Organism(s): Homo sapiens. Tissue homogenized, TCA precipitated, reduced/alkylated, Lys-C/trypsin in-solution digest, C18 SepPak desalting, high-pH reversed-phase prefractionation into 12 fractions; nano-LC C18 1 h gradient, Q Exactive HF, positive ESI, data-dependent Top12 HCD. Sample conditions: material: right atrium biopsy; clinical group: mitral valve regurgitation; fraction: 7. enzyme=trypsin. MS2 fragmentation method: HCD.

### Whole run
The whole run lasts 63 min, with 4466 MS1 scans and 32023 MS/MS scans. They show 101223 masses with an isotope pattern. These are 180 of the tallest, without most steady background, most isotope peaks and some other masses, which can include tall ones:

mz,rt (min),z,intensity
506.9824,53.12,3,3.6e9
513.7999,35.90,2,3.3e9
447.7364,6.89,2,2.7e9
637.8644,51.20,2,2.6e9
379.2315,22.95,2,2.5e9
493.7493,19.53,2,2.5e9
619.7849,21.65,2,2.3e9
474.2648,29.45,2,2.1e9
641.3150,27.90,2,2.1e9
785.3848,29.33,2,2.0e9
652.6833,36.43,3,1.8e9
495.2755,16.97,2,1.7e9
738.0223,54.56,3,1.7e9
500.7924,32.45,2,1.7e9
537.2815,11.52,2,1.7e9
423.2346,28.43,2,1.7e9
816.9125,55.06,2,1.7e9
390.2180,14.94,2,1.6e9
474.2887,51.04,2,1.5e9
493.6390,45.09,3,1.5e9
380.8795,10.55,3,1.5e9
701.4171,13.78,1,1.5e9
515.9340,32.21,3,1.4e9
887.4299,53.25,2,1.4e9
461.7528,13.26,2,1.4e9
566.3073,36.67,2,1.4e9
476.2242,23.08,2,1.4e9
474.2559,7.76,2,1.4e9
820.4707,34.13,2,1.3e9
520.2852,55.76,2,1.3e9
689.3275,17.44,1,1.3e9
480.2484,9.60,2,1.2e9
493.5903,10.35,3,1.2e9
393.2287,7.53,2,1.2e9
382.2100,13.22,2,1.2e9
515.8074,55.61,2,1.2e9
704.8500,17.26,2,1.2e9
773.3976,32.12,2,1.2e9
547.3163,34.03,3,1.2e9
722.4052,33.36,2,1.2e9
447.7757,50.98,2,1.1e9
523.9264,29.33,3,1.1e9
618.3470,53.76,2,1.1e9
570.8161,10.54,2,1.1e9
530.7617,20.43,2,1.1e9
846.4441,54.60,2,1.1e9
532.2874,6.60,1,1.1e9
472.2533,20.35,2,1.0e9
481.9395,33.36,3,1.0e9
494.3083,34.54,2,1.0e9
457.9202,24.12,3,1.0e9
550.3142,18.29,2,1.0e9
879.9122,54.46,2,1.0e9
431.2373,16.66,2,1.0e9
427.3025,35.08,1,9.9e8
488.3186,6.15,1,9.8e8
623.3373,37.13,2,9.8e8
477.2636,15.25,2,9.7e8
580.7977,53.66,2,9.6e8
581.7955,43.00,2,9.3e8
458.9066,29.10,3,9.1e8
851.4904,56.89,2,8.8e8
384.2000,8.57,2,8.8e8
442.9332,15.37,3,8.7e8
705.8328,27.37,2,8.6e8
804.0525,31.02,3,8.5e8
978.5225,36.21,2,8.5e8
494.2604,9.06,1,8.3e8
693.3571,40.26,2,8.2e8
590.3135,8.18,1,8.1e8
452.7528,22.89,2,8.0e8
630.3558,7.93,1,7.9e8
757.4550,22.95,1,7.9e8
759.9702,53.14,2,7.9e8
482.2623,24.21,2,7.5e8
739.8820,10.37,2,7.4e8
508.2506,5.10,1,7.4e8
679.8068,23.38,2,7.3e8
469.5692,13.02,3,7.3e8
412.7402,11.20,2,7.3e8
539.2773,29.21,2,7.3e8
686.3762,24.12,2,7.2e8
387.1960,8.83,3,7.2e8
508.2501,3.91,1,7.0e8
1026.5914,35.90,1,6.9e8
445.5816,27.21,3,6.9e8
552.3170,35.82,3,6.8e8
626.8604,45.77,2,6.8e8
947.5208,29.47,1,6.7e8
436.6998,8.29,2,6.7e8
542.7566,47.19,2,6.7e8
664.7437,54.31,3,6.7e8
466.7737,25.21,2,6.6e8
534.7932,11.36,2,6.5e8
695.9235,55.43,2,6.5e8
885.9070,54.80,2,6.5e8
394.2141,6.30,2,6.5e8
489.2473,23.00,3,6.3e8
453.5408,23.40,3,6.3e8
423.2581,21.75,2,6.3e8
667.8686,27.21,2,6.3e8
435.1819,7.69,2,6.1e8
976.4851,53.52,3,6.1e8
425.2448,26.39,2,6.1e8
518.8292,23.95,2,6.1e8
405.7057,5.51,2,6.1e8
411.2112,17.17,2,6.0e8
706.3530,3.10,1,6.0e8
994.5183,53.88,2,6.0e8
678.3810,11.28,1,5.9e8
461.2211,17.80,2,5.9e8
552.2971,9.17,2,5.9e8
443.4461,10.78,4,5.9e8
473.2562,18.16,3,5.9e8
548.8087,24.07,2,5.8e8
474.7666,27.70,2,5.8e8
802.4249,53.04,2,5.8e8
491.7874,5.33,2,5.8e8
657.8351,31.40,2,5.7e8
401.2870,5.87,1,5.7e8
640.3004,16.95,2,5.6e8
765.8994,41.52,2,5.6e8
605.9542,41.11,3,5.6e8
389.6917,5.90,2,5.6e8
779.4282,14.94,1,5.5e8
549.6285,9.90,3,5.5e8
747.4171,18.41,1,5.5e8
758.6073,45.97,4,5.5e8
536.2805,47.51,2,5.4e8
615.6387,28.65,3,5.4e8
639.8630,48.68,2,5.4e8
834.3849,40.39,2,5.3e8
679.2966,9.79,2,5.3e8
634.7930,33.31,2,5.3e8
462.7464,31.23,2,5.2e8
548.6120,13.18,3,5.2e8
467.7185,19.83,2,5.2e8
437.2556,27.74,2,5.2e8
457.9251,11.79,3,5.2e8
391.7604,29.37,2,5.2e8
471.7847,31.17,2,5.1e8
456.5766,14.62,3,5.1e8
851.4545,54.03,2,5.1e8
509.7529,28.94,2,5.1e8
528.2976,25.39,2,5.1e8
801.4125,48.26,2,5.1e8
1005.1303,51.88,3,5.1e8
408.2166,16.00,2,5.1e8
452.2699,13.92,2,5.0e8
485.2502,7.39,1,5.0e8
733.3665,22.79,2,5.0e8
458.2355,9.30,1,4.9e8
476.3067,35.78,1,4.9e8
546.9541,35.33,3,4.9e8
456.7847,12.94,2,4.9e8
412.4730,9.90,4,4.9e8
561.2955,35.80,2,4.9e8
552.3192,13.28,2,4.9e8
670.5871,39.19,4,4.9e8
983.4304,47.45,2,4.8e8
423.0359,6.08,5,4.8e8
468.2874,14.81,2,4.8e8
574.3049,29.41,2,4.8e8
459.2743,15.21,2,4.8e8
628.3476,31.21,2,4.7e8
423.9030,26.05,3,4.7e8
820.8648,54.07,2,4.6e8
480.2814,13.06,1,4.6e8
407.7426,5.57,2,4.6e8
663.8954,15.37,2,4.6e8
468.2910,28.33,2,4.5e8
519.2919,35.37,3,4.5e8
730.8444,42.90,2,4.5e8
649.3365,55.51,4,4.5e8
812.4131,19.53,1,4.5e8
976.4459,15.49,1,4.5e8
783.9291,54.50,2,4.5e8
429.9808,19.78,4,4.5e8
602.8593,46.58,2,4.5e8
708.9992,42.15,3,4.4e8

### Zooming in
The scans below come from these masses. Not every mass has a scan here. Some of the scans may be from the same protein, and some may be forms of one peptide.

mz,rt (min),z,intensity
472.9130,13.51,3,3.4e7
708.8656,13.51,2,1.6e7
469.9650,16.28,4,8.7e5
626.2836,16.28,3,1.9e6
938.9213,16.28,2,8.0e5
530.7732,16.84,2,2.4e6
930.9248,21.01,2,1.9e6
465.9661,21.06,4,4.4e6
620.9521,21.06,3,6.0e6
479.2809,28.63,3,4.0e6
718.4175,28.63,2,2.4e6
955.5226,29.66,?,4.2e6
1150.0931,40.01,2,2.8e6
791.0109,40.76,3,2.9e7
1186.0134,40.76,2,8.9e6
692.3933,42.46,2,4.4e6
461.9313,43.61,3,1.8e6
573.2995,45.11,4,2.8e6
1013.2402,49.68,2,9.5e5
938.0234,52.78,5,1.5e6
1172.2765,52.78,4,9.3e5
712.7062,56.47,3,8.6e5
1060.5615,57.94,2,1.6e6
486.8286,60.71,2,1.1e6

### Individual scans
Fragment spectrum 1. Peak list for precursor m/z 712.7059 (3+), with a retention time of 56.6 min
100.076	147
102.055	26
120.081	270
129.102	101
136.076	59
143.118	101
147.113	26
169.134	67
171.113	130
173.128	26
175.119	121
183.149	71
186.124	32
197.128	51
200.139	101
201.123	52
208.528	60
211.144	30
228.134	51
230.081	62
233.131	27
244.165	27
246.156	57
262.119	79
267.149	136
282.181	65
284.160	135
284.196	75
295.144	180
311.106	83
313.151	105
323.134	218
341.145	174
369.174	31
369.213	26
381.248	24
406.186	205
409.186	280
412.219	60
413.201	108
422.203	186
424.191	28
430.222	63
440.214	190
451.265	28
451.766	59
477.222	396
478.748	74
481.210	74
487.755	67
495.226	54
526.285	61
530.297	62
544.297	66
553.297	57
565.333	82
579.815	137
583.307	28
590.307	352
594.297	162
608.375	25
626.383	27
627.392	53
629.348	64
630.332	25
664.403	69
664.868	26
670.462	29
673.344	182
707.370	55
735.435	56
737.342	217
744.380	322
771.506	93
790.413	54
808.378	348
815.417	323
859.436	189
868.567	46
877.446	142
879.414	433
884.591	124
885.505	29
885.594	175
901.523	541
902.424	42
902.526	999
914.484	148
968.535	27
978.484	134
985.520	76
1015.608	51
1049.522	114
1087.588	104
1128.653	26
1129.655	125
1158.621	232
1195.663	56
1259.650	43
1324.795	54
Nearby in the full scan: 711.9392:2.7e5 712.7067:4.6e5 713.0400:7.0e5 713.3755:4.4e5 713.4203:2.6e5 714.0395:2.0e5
Annotation: 175.119 y(1), 246.156 y(2), 406.186 y(3), 477.222 y(4), 590.307 y(5), 737.342 y(6), 369.174 y(6)(2+), 808.378 y(7), 879.414 y(8), 440.214 y(8)(2+), 978.484 y(9), 1049.522 y(10), 1259.650 y(12), 630.332 y(12)(2+), 171.113 b(2), 284.196 b(3), 594.297 b(5), 790.413 b(7), 877.446 b(8), 1087.588 b(10), 1158.621 b(11), 673.344 y(6)-64, 744.380 y(7)-64, 815.417 y(8)-64, 914.484 y(9)-64, 985.520 y(10)-64, 1195.663 y(12)-64, 530.297 b(5)-64, 859.436 b(8)-18, 143.118 a(2), 282.181 internal PLA, 284.160 internal PVS, 369.213 internal SPLA, 381.248 internal PLAV, 424.191 internal IYM(ox), 495.226 internal AIYM(ox), 565.333 internal PVSPLA, 136.076 imm(Y)
Sequence: VAIYM(ox)PVSPLAVAAM(ox)LAC(cam)AR
Confidence: 99%
Source protein: Acetyl-coenzyme A synthetase 2-like, mitochondrial (ACSS1, Q9NUB1)

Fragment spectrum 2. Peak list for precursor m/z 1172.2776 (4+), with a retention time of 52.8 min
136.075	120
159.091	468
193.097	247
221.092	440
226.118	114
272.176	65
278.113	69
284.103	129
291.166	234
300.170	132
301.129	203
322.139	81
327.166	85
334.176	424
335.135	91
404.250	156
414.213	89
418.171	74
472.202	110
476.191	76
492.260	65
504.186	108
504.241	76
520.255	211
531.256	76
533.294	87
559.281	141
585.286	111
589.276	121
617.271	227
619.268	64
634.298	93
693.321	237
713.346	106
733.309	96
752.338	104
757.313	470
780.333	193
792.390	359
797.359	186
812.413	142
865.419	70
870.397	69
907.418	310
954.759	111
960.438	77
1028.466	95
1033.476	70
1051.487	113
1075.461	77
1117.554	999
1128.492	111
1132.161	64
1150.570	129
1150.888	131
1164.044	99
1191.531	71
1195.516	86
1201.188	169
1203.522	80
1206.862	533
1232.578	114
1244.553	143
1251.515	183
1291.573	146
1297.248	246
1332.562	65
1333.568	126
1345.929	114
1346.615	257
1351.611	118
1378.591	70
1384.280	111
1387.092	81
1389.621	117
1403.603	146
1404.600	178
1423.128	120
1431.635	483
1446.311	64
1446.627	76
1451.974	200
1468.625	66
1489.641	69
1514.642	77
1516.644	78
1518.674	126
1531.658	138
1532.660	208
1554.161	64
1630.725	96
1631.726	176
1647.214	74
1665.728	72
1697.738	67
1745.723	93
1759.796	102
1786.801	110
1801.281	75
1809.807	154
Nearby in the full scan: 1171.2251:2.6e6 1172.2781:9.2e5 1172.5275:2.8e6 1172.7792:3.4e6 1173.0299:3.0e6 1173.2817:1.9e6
Annotation: 291.166 y(3), 404.250 y(4), 533.294 y(5), 693.321 y(6), 792.390 y(7), 907.418 y(8), 1117.554 y(10), 559.281 y(10)(2+), 1232.578 y(11), 1346.615 y(12), 1518.674 y(14), 1665.728 y(15), 1128.492 y(20)(2+), 1431.635 y(25)(2+), 954.759 y(25)(3+), 1206.862 y(31)(3+), 1244.553 y(32)(3+), 1297.248 y(34)(3+), 1351.611 y(35)(3+), 1389.621 y(36)(3+), 221.092 b(2), 334.176 b(3), 520.255 b(4), 634.298 b(5), 797.359 b(6), 1423.128 y(25)-17(2+), 1801.281 y(31)-17(2+), 617.271 b(5)-17, 780.333 b(6)-17, 1051.487 b(9)-17, 193.097 a(2), 492.260 a(4), 226.118 internal PQ, 272.176 internal IW-28, 278.113 internal NY, 300.170 internal IW, 301.129 internal WN, 322.139 internal YGT, 327.166 internal PQT, 335.135 internal NYG, 414.213 internal IWN, 757.313 internal PQTWED, 136.075 imm(Y), 159.091 imm(W)
Sequence: GYIWNYGTLPQTWEDPHEKDKSTNC(cam)FGDNDPIDVC(cam)EIGSK
Confidence: 99%
Source protein: Inorganic pyrophosphatase 2, mitochondrial (PPA2, Q9H2U2)

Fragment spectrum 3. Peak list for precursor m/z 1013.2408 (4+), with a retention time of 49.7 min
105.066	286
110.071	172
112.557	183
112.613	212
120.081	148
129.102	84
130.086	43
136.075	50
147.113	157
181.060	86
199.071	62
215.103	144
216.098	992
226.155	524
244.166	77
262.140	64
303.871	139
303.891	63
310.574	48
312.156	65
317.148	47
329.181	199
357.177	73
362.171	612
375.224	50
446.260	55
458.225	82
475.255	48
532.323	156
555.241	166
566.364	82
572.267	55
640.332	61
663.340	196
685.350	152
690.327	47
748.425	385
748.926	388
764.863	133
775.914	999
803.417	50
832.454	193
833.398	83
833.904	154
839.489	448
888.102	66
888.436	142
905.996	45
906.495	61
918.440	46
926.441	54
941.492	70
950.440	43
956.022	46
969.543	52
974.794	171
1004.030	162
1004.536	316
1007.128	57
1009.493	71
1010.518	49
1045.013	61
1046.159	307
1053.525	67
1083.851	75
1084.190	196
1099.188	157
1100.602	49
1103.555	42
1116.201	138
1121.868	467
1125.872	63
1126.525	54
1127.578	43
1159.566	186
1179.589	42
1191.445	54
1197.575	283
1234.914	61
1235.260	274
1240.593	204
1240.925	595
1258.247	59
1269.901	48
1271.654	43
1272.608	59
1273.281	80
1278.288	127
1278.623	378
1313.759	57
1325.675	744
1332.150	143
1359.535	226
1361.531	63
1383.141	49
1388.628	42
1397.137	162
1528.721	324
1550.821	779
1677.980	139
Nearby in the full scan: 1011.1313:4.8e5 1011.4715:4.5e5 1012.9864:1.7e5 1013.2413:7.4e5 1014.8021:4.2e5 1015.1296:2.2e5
Annotation: 147.113 y(1), 262.140 y(2), 375.224 y(3), 446.260 y(4), 690.327 y(6), 803.417 y(7), 1271.654 y(12), 1528.721 y(14), 764.863 y(14)(2+), 833.398 y(15)(2+), 1009.493 y(19)(2+), 888.102 y(25)(3+), 1046.159 y(30)(3+), 1083.851 y(31)(3+), 1121.868 y(32)(3+), 1159.566 y(33)(3+), 1197.575 y(34)(3+), 1240.593 y(35)(3+), 1278.288 y(36)(3+), 216.098 b(2), 329.181 b(3), 458.225 b(4), 572.267 b(5), 685.350 b(6), 1272.608 b(12), 926.441 b(26)(3+), 129.102 y(1)-18, 130.086 y(1)-17, 199.071 b(2)-17, 312.156 b(3)-17, 555.241 b(5)-17, 1126.525 b(22)-18(2+), 357.177 internal IEN, 110.071 imm(H), 833.904 y(15)(2+) isotope, 888.436 y(25)(3+) isotope, 1084.190 y(31)(3+) isotope, 1240.925 y(35)(3+) isotope, 1278.623 y(36)(3+) isotope
Sequence: SQIENINLTN(deam)GSNGRNTESPAAIHPC(cam)GNPTVIEDALDK via the M+2 peak
Confidence: 45%
Not ruled out: SQIENINLTNGSN(deam)GRNTESPAAIHPC(cam)GNPTVIEDALDK via the M+2 peak - 25%; SQIENINLTNGSNGRN(deam)TESPAAIHPC(cam)GNPTVIEDALDK via the M+2 peak - 10%; SQIENIN(deam)LTNGSNGRNTESPAAIHPC(cam)GNPTVIEDALDK via the M+2 peak - 5%
Source protein: Leiomodin-2 (LMOD2, Q6P5Q4)

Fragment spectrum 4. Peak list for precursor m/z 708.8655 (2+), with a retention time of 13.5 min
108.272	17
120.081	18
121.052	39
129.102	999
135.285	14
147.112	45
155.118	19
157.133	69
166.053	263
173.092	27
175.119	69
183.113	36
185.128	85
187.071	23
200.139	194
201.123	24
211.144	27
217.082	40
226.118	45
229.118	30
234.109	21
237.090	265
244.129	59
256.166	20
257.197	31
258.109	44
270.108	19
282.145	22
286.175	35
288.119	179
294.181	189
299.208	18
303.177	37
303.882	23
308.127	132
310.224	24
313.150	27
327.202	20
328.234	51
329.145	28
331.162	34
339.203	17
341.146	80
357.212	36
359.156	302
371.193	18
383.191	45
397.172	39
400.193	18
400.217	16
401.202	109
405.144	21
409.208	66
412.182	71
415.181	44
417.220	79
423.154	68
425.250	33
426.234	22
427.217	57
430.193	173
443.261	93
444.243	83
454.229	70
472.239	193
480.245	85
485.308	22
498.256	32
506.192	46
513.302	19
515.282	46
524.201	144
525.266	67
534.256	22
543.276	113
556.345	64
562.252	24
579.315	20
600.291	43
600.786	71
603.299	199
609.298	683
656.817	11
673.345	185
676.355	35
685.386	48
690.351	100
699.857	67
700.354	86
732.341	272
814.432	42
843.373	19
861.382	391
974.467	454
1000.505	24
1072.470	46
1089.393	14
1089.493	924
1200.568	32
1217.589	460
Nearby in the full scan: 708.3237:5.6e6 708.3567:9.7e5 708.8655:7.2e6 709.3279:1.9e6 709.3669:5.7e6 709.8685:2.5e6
Annotation: 175.119 y(1), 303.177 y(2), 417.220 y(3), 603.299 y(4), 732.341 y(5), 861.382 y(6), 974.467 y(7), 1089.493 y(8), 1217.589 y(9), 609.298 y(9)(2+), 673.345 y(10)(2+), 200.139 b(2), 328.234 b(3), 443.261 b(4), 556.345 b(5), 685.386 b(6), 814.432 b(7), 1000.505 b(8), 400.193 y(3)-17, 843.373 y(6)-18, 1072.470 y(8)-17, 1200.568 y(9)-17, 600.291 y(9)-18(2+), 600.786 y(9)-17(2+), 183.113 b(2)-17, 310.224 b(3)-18, 425.250 b(4)-18, 426.234 b(4)-17, 699.857 precursor-18(2+), 700.354 precursor-17(2+), 201.123 internal DL-28, 229.118 internal DL, 244.129 internal KD, 257.197 internal KK, 357.212 internal KDL, 485.308 internal KKDL
Sequence: AKKDLEEWNQR
Confidence: 99%
Source protein: Clathrin light chain B (CLTB, P09497)

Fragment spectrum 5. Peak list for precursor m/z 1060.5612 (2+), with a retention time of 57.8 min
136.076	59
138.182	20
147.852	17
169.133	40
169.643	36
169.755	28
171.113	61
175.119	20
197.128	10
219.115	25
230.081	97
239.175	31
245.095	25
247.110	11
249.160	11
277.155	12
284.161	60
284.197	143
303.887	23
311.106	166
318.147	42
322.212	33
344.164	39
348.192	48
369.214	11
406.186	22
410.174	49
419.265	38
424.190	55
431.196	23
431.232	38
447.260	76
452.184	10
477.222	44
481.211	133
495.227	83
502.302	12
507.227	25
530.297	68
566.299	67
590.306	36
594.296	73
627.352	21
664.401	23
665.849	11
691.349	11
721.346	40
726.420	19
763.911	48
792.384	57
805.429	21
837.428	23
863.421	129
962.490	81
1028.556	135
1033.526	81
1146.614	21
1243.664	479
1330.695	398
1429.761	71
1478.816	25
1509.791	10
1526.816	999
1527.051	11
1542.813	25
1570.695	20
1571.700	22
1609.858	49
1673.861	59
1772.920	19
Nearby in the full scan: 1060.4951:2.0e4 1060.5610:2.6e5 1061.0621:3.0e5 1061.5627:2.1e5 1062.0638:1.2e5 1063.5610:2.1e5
Relative to scan 1, the neutral mass is about 15.99 Da lighter. The peaks in common include that scan's b(2), b(3), b(5), y(1), y(3), y(4) and y(5). Shifted by that mass: scan 1's y(6) to 721.346, y(7) to 792.384, y(8) to 863.421, y(9) to 962.490, y(10) to 1033.526.
Annotation: 175.119 y(1), 406.186 y(3), 477.222 y(4), 590.306 y(5), 721.346 y(6), 792.384 y(7), 863.421 y(8), 962.490 y(9), 1033.526 y(10), 1146.614 y(11), 1243.664 y(12), 1330.695 y(13), 665.849 y(13)(2+), 1429.761 y(14), 1526.816 y(15), 763.911 y(15)(2+), 1673.861 y(16), 837.428 y(16)(2+), 171.113 b(2), 284.197 b(3), 447.260 b(4), 594.296 b(5), 691.349 b(6), 1509.791 y(15)-17, 1609.858 y(16)-64, 805.429 y(16)-64(2+), 1772.920 y(17)-64, 530.297 b(5)-64, 627.352 b(6)-64, 726.420 b(7)-64, 419.265 a(4), 566.299 a(5), 1028.556 precursor-64(2+), 169.133 internal PV-28, 197.128 internal PV, 245.095 internal M(ox)P, 249.160 internal IY-28, 277.155 internal IY, 284.161 internal PVS, 311.106 internal YM(ox), 344.164 internal M(ox)PV, 348.192 internal AIY, 369.214 internal SPLA, 424.190 internal IYM(ox), 431.196 internal M(ox)PVS, 495.227 internal AIYM(ox), 507.227 internal YM(ox)PV, 136.076 imm(Y)
Sequence: VAIYM(ox)PVSPLAVAAMLAC(cam)AR
Confidence: 99%
Source protein: Acetyl-coenzyme A synthetase 2-like, mitochondrial (ACSS1, Q9NUB1)

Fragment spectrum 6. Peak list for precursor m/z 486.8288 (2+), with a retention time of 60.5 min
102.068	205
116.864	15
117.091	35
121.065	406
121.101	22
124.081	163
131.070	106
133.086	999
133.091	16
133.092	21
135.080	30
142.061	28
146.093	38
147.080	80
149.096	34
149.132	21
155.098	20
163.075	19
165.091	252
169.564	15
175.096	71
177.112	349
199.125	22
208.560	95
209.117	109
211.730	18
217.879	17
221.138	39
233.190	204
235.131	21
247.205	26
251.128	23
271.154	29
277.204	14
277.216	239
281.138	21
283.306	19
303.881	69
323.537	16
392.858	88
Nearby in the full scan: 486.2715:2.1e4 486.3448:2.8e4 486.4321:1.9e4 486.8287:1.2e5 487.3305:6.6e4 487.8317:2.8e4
Annotation: no assignments
Sequence: none found

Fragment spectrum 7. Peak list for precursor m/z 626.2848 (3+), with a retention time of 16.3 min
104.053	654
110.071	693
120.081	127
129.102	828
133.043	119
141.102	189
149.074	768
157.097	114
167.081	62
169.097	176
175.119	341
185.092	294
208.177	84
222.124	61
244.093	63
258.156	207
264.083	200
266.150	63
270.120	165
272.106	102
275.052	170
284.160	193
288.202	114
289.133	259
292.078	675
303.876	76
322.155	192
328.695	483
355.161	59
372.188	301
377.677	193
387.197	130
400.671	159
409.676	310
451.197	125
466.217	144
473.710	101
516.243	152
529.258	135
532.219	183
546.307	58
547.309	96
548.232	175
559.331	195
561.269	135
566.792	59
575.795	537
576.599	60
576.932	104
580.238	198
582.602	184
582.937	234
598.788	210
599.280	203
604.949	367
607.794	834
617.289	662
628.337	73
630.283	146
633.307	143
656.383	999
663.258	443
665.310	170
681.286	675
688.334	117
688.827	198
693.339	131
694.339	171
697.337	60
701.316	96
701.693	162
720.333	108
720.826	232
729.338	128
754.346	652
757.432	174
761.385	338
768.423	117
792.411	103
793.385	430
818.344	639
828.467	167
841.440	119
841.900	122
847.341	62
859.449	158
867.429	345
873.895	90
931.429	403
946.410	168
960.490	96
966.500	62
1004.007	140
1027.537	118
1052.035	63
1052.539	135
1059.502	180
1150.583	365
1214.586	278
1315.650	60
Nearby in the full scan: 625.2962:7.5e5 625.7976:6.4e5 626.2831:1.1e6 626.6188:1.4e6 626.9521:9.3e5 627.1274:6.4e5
Annotation: 175.119 y(1), 322.155 y(2), 451.197 y(3), 580.238 y(4), 681.286 y(5), 818.344 y(6), 409.676 y(6)(2+), 931.429 y(7), 466.217 y(7)(2+), 1214.586 y(10), 607.794 y(10)(2+), 665.310 y(11)(2+), 729.338 y(12)(2+), 793.385 y(13)(2+), 529.258 y(13)(3+), 582.602 y(14)(3+), 292.078 b(2), 548.232 b(4), 663.258 b(5), 847.341 b(7), 946.410 b(8), 473.710 b(8)(2+), 1059.502 b(9), 258.156 y(2)-64, 387.197 y(3)-64, 516.243 y(4)-64, 617.289 y(5)-64, 754.346 y(6)-64, 377.677 y(6)-64(2+), 400.671 y(6)-18(2+), 867.429 y(7)-64, 966.500 y(8)-64, 1150.583 y(10)-64, 575.795 y(10)-64(2+), 599.280 y(10)-17(2+), 633.307 y(11)-64(2+), 697.337 y(12)-64(2+), 720.333 y(12)-18(2+), 720.826 y(12)-17(2+), 761.385 y(13)-64(2+), 264.083 a(2), 604.949 precursor-64(3+), 266.150 internal PSV-18, 284.160 internal PSV, 372.188 internal KQD, 532.219 internal C(cam)KQD, 104.053 imm(M), 110.071 imm(H), 133.043 imm(C(cam)), 582.937 y(14)(3+) isotope
Sequence: MC(cam)KQDPSVLHTEEM(ox)R
Confidence: 99%
Source protein: Putative protein FAM10A5 (ST13P5, Q8NFI4) (or a close relative)

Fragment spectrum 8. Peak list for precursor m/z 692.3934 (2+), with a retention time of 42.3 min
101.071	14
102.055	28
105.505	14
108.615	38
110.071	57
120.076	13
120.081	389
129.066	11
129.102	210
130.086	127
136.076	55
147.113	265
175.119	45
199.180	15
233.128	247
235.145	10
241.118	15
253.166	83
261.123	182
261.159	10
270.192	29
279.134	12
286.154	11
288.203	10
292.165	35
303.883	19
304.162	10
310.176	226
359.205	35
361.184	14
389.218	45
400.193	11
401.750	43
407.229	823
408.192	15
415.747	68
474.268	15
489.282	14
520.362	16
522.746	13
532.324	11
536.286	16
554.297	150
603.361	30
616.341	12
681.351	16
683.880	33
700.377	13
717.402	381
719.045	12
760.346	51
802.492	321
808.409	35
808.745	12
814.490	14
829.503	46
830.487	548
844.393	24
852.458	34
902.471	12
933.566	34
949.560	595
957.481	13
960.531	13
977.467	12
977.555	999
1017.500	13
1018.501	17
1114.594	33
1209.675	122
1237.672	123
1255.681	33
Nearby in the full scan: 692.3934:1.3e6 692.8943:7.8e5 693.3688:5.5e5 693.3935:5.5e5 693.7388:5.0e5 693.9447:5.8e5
Annotation: 147.113 y(1), 310.176 y(2), 407.229 y(3), 554.297 y(4), 852.458 y(7), 1114.594 y(9), 270.192 b(2), 532.324 b(4), 603.361 b(5), 717.402 b(6), 359.205 b(6)(2+), 830.487 b(7), 415.747 b(7)(2+), 977.555 b(8), 489.282 b(8)(2+), 1237.672 b(10), 129.102 y(1)-18, 130.086 y(1)-17, 292.165 y(2)-18, 389.218 y(3)-18, 536.286 y(4)-18, 253.166 b(2)-17, 700.377 b(6)-17, 960.531 b(8)-17, 802.492 a(7), 949.560 a(8), 1209.675 a(10), 683.880 precursor-17(2+), 233.128 internal PY-28, 261.123 internal PY, 261.159 internal IF, 408.192 internal FPY, 120.081 imm(F), 136.076 imm(Y)
Sequence: LRYVANIFPYK
Confidence: 65%
Not ruled out: LRYVANLFPYK - 35%
Leucine and isoleucine cannot be told apart here.
Source protein: Inorganic pyrophosphatase 2, mitochondrial (PPA2, Q9H2U2) (or a close relative)

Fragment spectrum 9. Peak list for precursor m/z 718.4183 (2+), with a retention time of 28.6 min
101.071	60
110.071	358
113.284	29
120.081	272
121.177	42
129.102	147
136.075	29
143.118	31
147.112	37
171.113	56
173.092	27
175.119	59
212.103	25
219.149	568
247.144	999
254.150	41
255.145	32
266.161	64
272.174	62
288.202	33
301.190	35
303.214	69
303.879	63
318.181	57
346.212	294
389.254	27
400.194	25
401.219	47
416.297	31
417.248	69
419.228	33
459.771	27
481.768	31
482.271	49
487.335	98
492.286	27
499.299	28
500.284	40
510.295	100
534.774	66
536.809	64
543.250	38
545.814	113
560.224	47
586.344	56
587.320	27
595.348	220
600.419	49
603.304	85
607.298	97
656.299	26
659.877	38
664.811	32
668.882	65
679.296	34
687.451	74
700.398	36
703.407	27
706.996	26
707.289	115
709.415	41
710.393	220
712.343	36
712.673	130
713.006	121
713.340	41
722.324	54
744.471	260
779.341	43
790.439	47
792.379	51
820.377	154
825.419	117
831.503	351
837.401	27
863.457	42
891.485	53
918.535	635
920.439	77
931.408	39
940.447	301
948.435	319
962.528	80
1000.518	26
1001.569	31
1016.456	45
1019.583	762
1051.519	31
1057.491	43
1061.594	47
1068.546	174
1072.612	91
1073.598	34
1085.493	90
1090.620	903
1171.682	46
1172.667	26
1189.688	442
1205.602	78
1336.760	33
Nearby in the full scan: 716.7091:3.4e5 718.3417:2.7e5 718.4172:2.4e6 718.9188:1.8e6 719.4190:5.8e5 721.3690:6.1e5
Annotation: 147.112 y(1), 303.214 y(2), 416.297 y(3), 487.335 y(4), 600.419 y(5), 687.451 y(6), 744.471 y(7), 831.503 y(8), 918.535 y(9), 459.771 y(9)(2+), 1019.583 y(10), 510.295 y(10)(2+), 1090.620 y(11), 545.814 y(11)(2+), 1189.688 y(12), 595.348 y(12)(2+), 1336.760 y(13), 668.882 y(13)(2+), 247.144 b(2), 346.212 b(3), 417.248 b(4), 129.102 y(1)-18, 1001.569 y(10)-18, 1072.612 y(11)-18, 1073.598 y(11)-17, 536.809 y(11)-18(2+), 1171.682 y(12)-18, 1172.667 y(12)-17, 586.344 y(12)-18(2+), 659.877 y(13)-18(2+), 500.284 b(5)-18, 587.320 b(6)-18, 219.149 a(2), 389.254 a(4), 709.415 precursor-18(2+), 143.118 internal VA-28, 171.113 internal VA, 173.092 internal AT, 318.181 internal FVA, 419.228 internal FVAT, 120.081 imm(F)
Sequence: VFVATSSGSIAIRK
Confidence: 99%
Source protein: SH3 domain-binding glutamic acid-rich protein (SH3BGR, P55822)

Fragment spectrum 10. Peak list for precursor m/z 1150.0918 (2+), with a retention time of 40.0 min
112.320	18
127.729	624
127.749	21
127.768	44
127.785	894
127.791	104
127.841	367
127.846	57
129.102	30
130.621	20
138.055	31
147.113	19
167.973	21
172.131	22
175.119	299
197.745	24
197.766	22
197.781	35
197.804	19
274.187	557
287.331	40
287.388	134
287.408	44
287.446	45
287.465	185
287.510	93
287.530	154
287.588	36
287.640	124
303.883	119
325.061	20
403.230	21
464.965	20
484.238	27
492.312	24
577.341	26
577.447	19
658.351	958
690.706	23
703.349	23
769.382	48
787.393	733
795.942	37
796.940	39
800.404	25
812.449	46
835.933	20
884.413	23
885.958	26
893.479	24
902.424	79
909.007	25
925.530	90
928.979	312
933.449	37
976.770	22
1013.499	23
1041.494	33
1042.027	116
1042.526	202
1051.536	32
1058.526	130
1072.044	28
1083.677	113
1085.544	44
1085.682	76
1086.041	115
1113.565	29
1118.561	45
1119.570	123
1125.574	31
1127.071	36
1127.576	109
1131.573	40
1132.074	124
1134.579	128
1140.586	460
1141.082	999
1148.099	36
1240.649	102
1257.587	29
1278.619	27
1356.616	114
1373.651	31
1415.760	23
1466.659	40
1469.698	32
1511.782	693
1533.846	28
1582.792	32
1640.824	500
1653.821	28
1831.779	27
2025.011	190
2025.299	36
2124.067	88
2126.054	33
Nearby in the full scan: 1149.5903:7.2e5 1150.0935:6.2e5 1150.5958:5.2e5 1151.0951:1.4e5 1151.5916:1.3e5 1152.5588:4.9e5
Annotation: 175.119 y(1), 274.187 y(2), 403.230 y(3), 658.351 y(6), 787.393 y(7), 902.424 y(8), 1058.526 y(9), 1373.651 y(11), 800.404 y(13)(2+), 835.933 y(14)(2+), 928.979 y(16)(2+), 1042.027 y(18)(2+), 1085.544 y(19)(2+), 812.449 b(8), 925.530 b(9), 1240.649 b(11), 1511.782 b(13), 1640.824 b(14), 2025.011 b(18), 2124.067 b(19), 769.382 y(7)-18, 884.413 y(8)-18, 1041.494 y(9)-17, 1356.616 y(11)-17, 1469.698 y(12)-17, 1582.792 y(13)-17, 1653.821 y(14)-17, 1140.586 precursor-18(2+), 1141.082 precursor-17(2+), 484.238 internal PESVA, 1042.526 y(18)(2+) isotope, 1086.041 y(19)(2+) isotope
Sequence: KSPESVALIWERDEPGTEVR via the M+1 peak
Confidence: 99%
Source protein: Acetyl-coenzyme A synthetase 2-like, mitochondrial (ACSS1, Q9NUB1)

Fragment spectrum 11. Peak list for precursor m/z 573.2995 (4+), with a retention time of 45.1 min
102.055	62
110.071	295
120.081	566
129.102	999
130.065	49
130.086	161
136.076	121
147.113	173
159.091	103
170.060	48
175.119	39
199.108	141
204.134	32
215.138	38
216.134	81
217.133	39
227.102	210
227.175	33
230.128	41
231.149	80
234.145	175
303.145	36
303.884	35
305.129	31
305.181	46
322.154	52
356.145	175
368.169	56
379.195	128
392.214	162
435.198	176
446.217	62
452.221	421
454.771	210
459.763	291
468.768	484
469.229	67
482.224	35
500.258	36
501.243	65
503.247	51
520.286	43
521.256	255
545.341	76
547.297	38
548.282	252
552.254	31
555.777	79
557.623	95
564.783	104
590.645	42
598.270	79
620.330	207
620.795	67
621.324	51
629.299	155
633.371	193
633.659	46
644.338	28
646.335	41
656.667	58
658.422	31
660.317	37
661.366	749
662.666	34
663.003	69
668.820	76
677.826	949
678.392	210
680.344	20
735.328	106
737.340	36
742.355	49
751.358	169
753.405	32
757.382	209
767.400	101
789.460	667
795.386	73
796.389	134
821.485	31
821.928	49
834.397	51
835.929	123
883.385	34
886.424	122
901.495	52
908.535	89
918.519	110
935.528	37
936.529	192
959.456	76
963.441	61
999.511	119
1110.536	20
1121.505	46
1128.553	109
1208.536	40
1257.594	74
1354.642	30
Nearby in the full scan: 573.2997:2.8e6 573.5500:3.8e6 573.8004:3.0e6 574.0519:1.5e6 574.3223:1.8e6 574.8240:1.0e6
Annotation: 147.113 y(1), 234.145 y(2), 305.181 y(3), 392.214 y(4), 521.256 y(5), 620.330 y(6), 757.382 y(7), 379.195 y(7)(2+), 886.424 y(8), 999.511 y(9), 500.258 y(9)(2+), 1128.553 y(10), 564.783 y(10)(2+), 1257.594 y(11), 629.299 y(11)(2+), 1354.642 y(12), 677.826 y(12)(2+), 452.221 y(12)(3+), 751.358 y(13)(2+), 501.243 y(13)(3+), 435.198 b(3), 548.282 b(4), 661.366 b(5), 789.460 b(6), 936.529 b(7), 468.768 b(7)(2+), 646.335 b(10)(2+), 767.400 b(12)(2+), 835.929 b(13)(2+), 557.623 b(13)(3+), 590.645 b(14)(3+), 633.659 b(15)(3+), 662.666 b(16)(3+), 129.102 y(1)-18, 130.086 y(1)-17, 216.134 y(2)-18, 503.247 y(5)-18, 1110.536 y(10)-18, 555.777 y(10)-18(2+), 668.820 y(12)-18(2+), 742.355 y(13)-18(2+), 303.145 b(2)-17, 644.338 b(5)-17, 918.519 b(7)-18, 459.763 b(7)-18(2+), 520.286 a(4), 633.371 a(5), 908.535 a(7), 199.108 internal PE-28, 227.102 internal PE, 227.175 internal IL, 356.145 internal PEE, 469.229 internal PEEL, 598.270 internal PEELE, 735.328 internal PEELEH, 102.055 imm(E), 110.071 imm(H), 120.081 imm(F), 136.076 imm(Y), 663.003 b(16)(3+) isotope
Sequence: YRDILKFPEELEHVESASK
Confidence: 99%
Source protein: Protein diaphanous homolog 2 (DIAPH2, O60879)
Probable co-eluting peptide: WAPPKDDGGSEITNYILEKR (4+, m/z 573.04): 175.119 y(1), 545.341 y(4), 658.422 y(5), 821.485 y(6), 935.528 y(7)

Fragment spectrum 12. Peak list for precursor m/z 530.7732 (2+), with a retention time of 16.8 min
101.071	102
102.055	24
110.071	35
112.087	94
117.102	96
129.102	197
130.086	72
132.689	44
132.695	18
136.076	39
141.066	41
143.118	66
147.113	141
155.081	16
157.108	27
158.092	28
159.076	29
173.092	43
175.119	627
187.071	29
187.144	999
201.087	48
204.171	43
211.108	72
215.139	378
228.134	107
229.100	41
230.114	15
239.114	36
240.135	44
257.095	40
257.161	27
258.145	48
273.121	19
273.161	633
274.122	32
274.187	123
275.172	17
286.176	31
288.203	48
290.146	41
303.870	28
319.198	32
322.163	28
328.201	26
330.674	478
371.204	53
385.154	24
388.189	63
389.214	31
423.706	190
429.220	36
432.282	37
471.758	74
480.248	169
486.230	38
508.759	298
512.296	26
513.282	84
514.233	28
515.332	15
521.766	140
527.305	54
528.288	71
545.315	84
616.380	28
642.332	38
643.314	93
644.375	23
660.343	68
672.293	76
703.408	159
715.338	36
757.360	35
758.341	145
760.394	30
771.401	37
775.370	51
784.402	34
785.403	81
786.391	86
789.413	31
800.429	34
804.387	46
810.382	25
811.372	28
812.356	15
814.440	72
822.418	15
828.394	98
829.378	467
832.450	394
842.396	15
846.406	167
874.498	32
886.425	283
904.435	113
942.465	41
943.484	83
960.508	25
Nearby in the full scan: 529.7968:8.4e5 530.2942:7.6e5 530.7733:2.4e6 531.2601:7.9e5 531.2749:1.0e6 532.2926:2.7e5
Annotation: 175.119 y(1), 290.146 y(2), 545.315 y(4), 273.161 y(4)(2+), 660.343 y(5), 330.674 y(5)(2+), 775.370 y(6), 388.189 y(6)(2+), 846.406 y(7), 423.706 y(7)(2+), 480.248 y(8)(2+), 215.139 b(2), 286.176 b(3), 771.401 b(7), 886.425 b(8), 157.108 y(1)-18, 158.092 y(1)-17, 273.121 y(2)-17, 429.220 y(3)-17, 527.305 y(4)-18, 528.288 y(4)-17, 642.332 y(5)-18, 643.314 y(5)-17, 322.163 y(5)-17(2+), 757.360 y(6)-18, 758.341 y(6)-17, 828.394 y(7)-18, 829.378 y(7)-17, 942.465 y(8)-17, 187.144 a(2), 521.766 precursor-18(2+), 159.076 internal AD-28, 187.071 internal AD, 371.204 internal DVR, 486.230 internal DDVR, 112.087 imm(R-17)
Sequence: TLADDVRDR
Confidence: 99%
Source protein: Protein diaphanous homolog 2 (DIAPH2, O60879)

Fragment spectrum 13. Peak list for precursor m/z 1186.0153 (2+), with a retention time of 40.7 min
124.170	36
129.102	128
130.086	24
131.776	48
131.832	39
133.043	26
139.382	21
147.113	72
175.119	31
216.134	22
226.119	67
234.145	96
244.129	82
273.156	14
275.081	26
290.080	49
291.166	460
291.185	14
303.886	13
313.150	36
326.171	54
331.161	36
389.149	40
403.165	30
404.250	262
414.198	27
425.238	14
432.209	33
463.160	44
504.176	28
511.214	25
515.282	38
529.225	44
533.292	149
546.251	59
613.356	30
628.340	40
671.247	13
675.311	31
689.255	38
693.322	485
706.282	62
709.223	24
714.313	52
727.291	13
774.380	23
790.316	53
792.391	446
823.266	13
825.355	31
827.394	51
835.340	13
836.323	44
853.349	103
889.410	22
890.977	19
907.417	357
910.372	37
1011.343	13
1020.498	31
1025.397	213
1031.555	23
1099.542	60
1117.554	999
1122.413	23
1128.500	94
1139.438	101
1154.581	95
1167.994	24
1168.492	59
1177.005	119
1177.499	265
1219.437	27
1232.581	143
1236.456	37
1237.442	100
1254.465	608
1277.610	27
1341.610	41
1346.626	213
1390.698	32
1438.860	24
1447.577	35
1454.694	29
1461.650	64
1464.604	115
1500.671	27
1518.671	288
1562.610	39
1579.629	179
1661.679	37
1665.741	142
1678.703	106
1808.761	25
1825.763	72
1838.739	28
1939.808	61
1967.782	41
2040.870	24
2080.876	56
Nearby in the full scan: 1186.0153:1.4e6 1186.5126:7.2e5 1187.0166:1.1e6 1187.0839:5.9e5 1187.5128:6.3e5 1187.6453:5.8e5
Against scan 2, the neutral mass is about 2315.07 Da lighter. Recurring here: scan 2's y(7), y(8), y(10), y(11), y(12), y(14), y(15) and y(20)(2+).
Annotation: 147.113 y(1), 234.145 y(2), 291.166 y(3), 404.250 y(4), 533.292 y(5), 693.322 y(6), 792.391 y(7), 907.417 y(8), 1020.498 y(9), 1117.554 y(10), 1232.581 y(11), 1346.626 y(12), 1461.650 y(13), 1518.671 y(14), 1665.741 y(15), 1825.763 y(16), 1939.808 y(17), 2040.870 y(18), 1128.500 y(20)(2+), 244.129 b(2), 331.161 b(3), 432.209 b(4), 546.251 b(5), 706.282 b(6), 853.349 b(7), 910.372 b(8), 1025.397 b(9), 1139.438 b(10), 1254.465 b(11), 1464.604 b(13), 1579.629 b(14), 790.316 b(14)(2+), 1678.703 b(15), 1838.739 b(16), 1967.782 b(17), 129.102 y(1)-18, 130.086 y(1)-17, 273.156 y(3)-18, 515.282 y(5)-18, 675.311 y(6)-18, 774.380 y(7)-18, 889.410 y(8)-18, 1099.542 y(10)-18, 1500.671 y(14)-18, 226.119 b(2)-18, 313.150 b(3)-18, 414.198 b(4)-18, 529.225 b(5)-17, 689.255 b(6)-17, 835.340 b(7)-18, 836.323 b(7)-17, 1122.413 b(10)-17, 1236.456 b(11)-18, 1237.442 b(11)-17, 1447.577 b(13)-17, 1562.610 b(14)-17, 1661.679 b(15)-17, 216.134 a(2), 825.355 a(7), 1177.005 precursor-18(2+), 1177.499 precursor-17(2+), 275.081 internal NC(cam), 290.080 internal C(cam)E, 326.171 internal DPI, 389.149 internal VC(cam)E, 403.165 internal C(cam)EI, 425.238 internal PIDV, 463.160 internal STNC(cam), 504.176 internal DVC(cam)E, 714.313 internal PIDVC(cam)E, 133.043 imm(C(cam))
Sequence: DKSTNC(cam)FGDNDPIDVC(cam)EIGSK
Confidence: 99%
Source protein: Inorganic pyrophosphatase 2, mitochondrial (PPA2, Q9H2U2)
Probable co-eluting peptide: KDLYANNVLSGGTTM(ox)YPGIADR (2+, m/z 1186.58): 175.119 y(1), 628.340 y(6), 1031.555 b(9), 1341.610 y(13), 1454.694 y(14)

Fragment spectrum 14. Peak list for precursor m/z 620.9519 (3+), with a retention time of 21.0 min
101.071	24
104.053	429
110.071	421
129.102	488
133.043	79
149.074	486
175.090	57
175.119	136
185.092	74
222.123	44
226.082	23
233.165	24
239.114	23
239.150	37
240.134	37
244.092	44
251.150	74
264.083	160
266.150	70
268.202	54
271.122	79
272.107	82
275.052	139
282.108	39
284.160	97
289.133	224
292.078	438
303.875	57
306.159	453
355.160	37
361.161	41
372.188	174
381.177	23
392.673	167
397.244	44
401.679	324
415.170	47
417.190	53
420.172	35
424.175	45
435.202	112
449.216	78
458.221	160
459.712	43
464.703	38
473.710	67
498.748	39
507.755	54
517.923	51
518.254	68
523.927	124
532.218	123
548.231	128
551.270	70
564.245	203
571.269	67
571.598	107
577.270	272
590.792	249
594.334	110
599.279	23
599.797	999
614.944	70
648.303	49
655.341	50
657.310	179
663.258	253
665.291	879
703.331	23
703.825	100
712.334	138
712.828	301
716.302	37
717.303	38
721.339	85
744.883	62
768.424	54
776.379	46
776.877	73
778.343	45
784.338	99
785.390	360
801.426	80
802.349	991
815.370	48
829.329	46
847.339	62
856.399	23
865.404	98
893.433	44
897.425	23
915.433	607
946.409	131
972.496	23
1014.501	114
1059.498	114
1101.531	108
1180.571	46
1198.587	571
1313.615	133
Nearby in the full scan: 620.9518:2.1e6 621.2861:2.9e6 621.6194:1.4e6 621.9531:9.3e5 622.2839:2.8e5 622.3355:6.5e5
Relative to scan 7, this peptide measures about 16.00 Da lighter. Shared peaks include that scan's b(2), b(4), b(5), b(7), b(8), b(8)(2+), b(9) and y(1). Shifted by that mass: that scan's y(2) to 306.159, y(3) to 435.202, y(4) to 564.245, y(5) to 665.291, y(6) to 802.349.
Annotation: 175.119 y(1), 306.159 y(2), 435.202 y(3), 564.245 y(4), 665.291 y(5), 802.349 y(6), 401.679 y(6)(2+), 915.433 y(7), 458.221 y(7)(2+), 1014.501 y(8), 507.755 y(8)(2+), 1101.531 y(9), 551.270 y(9)(2+), 1198.587 y(10), 599.797 y(10)(2+), 1313.615 y(11), 657.310 y(11)(2+), 721.339 y(12)(2+), 785.390 y(13)(2+), 523.927 y(13)(3+), 865.404 y(14)(2+), 577.270 y(14)(3+), 292.078 b(2), 420.172 b(3), 548.231 b(4), 663.258 b(5), 847.339 b(7), 424.175 b(7)(2+), 946.409 b(8), 473.710 b(8)(2+), 1059.498 b(9), 778.343 b(13)(2+), 289.133 y(2)-17, 417.190 y(3)-18, 784.338 y(6)-18, 392.673 y(6)-18(2+), 897.425 y(7)-18, 449.216 y(7)-18(2+), 498.748 y(8)-18(2+), 1180.571 y(10)-18, 590.792 y(10)-18(2+), 648.303 y(11)-18(2+), 712.334 y(12)-18(2+), 712.828 y(12)-17(2+), 776.379 y(13)-18(2+), 776.877 y(13)-17(2+), 856.399 y(14)-18(2+), 829.329 b(7)-18, 415.170 b(7)-18(2+), 464.703 b(8)-18(2+), 264.083 a(2), 614.944 precursor-18(3+), 185.092 internal PS, 239.114 internal HT, 244.092 internal QD, 251.150 internal LH, 266.150 internal PSV-18, 284.160 internal PSV, 372.188 internal KQD, 397.244 internal PSVL, 532.218 internal C(cam)KQD, 101.071 imm(Q), 104.053 imm(M), 110.071 imm(H), 133.043 imm(C(cam))
Sequence: MC(cam)KQDPSVLHTEEMR
Confidence: 99%
Source protein: Putative protein FAM10A5 (ST13P5, Q8NFI4) (or a close relative)

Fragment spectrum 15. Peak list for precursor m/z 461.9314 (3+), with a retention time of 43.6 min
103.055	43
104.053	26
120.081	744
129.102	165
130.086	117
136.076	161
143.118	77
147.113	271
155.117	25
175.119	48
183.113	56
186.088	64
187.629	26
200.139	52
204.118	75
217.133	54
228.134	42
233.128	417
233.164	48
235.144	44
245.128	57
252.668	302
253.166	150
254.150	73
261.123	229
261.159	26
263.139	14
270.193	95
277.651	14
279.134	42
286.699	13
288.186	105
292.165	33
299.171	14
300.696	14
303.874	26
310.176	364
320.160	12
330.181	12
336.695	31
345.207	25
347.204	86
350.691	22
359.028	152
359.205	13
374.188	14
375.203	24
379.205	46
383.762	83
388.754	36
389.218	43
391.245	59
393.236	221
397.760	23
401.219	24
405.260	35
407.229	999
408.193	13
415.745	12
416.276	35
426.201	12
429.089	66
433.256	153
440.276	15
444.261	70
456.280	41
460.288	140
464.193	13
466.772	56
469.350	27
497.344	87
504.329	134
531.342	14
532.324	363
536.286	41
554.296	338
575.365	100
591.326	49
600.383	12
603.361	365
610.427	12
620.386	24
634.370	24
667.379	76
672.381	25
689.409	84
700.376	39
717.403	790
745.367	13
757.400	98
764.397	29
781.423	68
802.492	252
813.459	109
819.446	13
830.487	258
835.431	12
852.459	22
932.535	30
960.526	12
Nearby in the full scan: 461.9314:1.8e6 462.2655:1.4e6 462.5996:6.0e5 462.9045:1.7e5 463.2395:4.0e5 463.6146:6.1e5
Annotation: 147.113 y(1), 310.176 y(2), 407.229 y(3), 204.118 y(3)(2+), 554.296 y(4), 277.651 y(4)(2+), 667.379 y(5), 781.423 y(6), 852.459 y(7), 270.193 b(2), 433.256 b(3), 217.133 b(3)(2+), 532.324 b(4), 603.361 b(5), 717.403 b(6), 359.205 b(6)(2+), 830.487 b(7), 415.745 b(7)(2+), 129.102 y(1)-18, 130.086 y(1)-17, 292.165 y(2)-18, 389.218 y(3)-18, 536.286 y(4)-18, 764.397 y(6)-17, 835.431 y(7)-17, 253.166 b(2)-17, 700.376 b(6)-17, 350.691 b(6)-17(2+), 813.459 b(7)-17, 960.526 b(8)-17, 405.260 a(3), 504.329 a(4), 575.365 a(5), 689.409 a(6), 802.492 a(7), 186.088 internal AN, 200.139 internal NI-28, 228.134 internal NI, 233.128 internal PY-28, 233.164 internal IF-28, 235.144 internal YV-28, 245.128 internal FP, 261.123 internal PY, 261.159 internal IF, 263.139 internal YV, 299.171 internal ANI, 375.203 internal NIF, 408.193 internal FPY, 120.081 imm(F), 136.076 imm(Y)
Sequence: LRYVANIFPYK
Confidence: 65%
Not ruled out: LRYVANLFPYK - 35%
Leucine and isoleucine cannot be told apart here.
Source protein: Inorganic pyrophosphatase 2, mitochondrial (PPA2, Q9H2U2) (or a close relative)

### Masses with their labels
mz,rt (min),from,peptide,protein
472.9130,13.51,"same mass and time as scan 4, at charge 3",AKKDLEEWNQR,CLTB
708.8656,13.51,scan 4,AKKDLEEWNQR,CLTB
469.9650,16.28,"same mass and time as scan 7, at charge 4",MC(cam)KQDPSVLHTEEM(ox)R,ST13P5 (or a close relative)
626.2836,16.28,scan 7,MC(cam)KQDPSVLHTEEM(ox)R,ST13P5 (or a close relative)
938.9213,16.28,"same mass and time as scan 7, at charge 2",MC(cam)KQDPSVLHTEEM(ox)R,ST13P5 (or a close relative)
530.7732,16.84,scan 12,TLADDVRDR,DIAPH2
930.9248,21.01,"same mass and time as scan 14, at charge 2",MC(cam)KQDPSVLHTEEMR,ST13P5 (or a close relative)
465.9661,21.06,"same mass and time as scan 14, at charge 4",MC(cam)KQDPSVLHTEEMR,ST13P5 (or a close relative)
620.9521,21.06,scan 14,MC(cam)KQDPSVLHTEEMR,ST13P5 (or a close relative)
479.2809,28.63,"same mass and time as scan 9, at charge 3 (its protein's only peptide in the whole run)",VFVATSSGSIAIRK,SH3BGR (rests on one peptide)
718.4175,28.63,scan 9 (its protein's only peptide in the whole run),VFVATSSGSIAIRK,SH3BGR (rests on one peptide)
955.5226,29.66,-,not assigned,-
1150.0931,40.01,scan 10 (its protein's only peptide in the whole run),KSPESVALIWERDEPGTEVR via the M+1 peak,ACSS1 (rests on one peptide)
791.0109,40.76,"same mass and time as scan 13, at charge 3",DKSTNC(cam)FGDNDPIDVC(cam)EIGSK,PPA2
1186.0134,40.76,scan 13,DKSTNC(cam)FGDNDPIDVC(cam)EIGSK,PPA2
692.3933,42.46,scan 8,LRYVANIFPYK (I or L uncertain),PPA2 (or a close relative)
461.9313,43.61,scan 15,LRYVANIFPYK (I or L uncertain),PPA2 (or a close relative)
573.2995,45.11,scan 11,YRDILKFPEELEHVESASK,DIAPH2
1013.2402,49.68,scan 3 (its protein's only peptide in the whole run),SQIENINLTN(deam)GSNGRNTESPAAIHPC(cam)GNPTVIEDALDK via the M+2 peak (uncertain),LMOD2 (rests on one peptide)
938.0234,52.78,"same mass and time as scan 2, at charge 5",GYIWNYGTLPQTWEDPHEKDKSTNC(cam)FGDNDPIDVC(cam)EIGSK,PPA2
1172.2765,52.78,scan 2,GYIWNYGTLPQTWEDPHEKDKSTNC(cam)FGDNDPIDVC(cam)EIGSK,PPA2
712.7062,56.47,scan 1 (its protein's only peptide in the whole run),VAIYM(ox)PVSPLAVAAM(ox)LAC(cam)AR,ACSS1 (rests on one peptide)
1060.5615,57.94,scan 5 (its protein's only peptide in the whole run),VAIYM(ox)PVSPLAVAAMLAC(cam)AR,ACSS1 (rests on one peptide)
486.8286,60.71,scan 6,not assigned,-

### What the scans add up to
- Scans 1, 5 and 10: 2 peptides of Acetyl-coenzyme A synthetase 2-like, mitochondrial (ACSS1, Q9NUB1). These scans cover residues 121-140 and 168-187 of its 689 residues.
- Scans 2, 8, 13 and 15: 3 peptides of Inorganic pyrophosphatase 2, mitochondrial (PPA2, Q9H2U2). These scans cover residues 126-176 of its 334 residues. 1 of the peptides could also come from a close relative.
- Scans 11 and 12: 2 peptides of Protein diaphanous homolog 2 (DIAPH2, O60879). These scans cover residues 50-58 and 888-906 of its 1101 residues.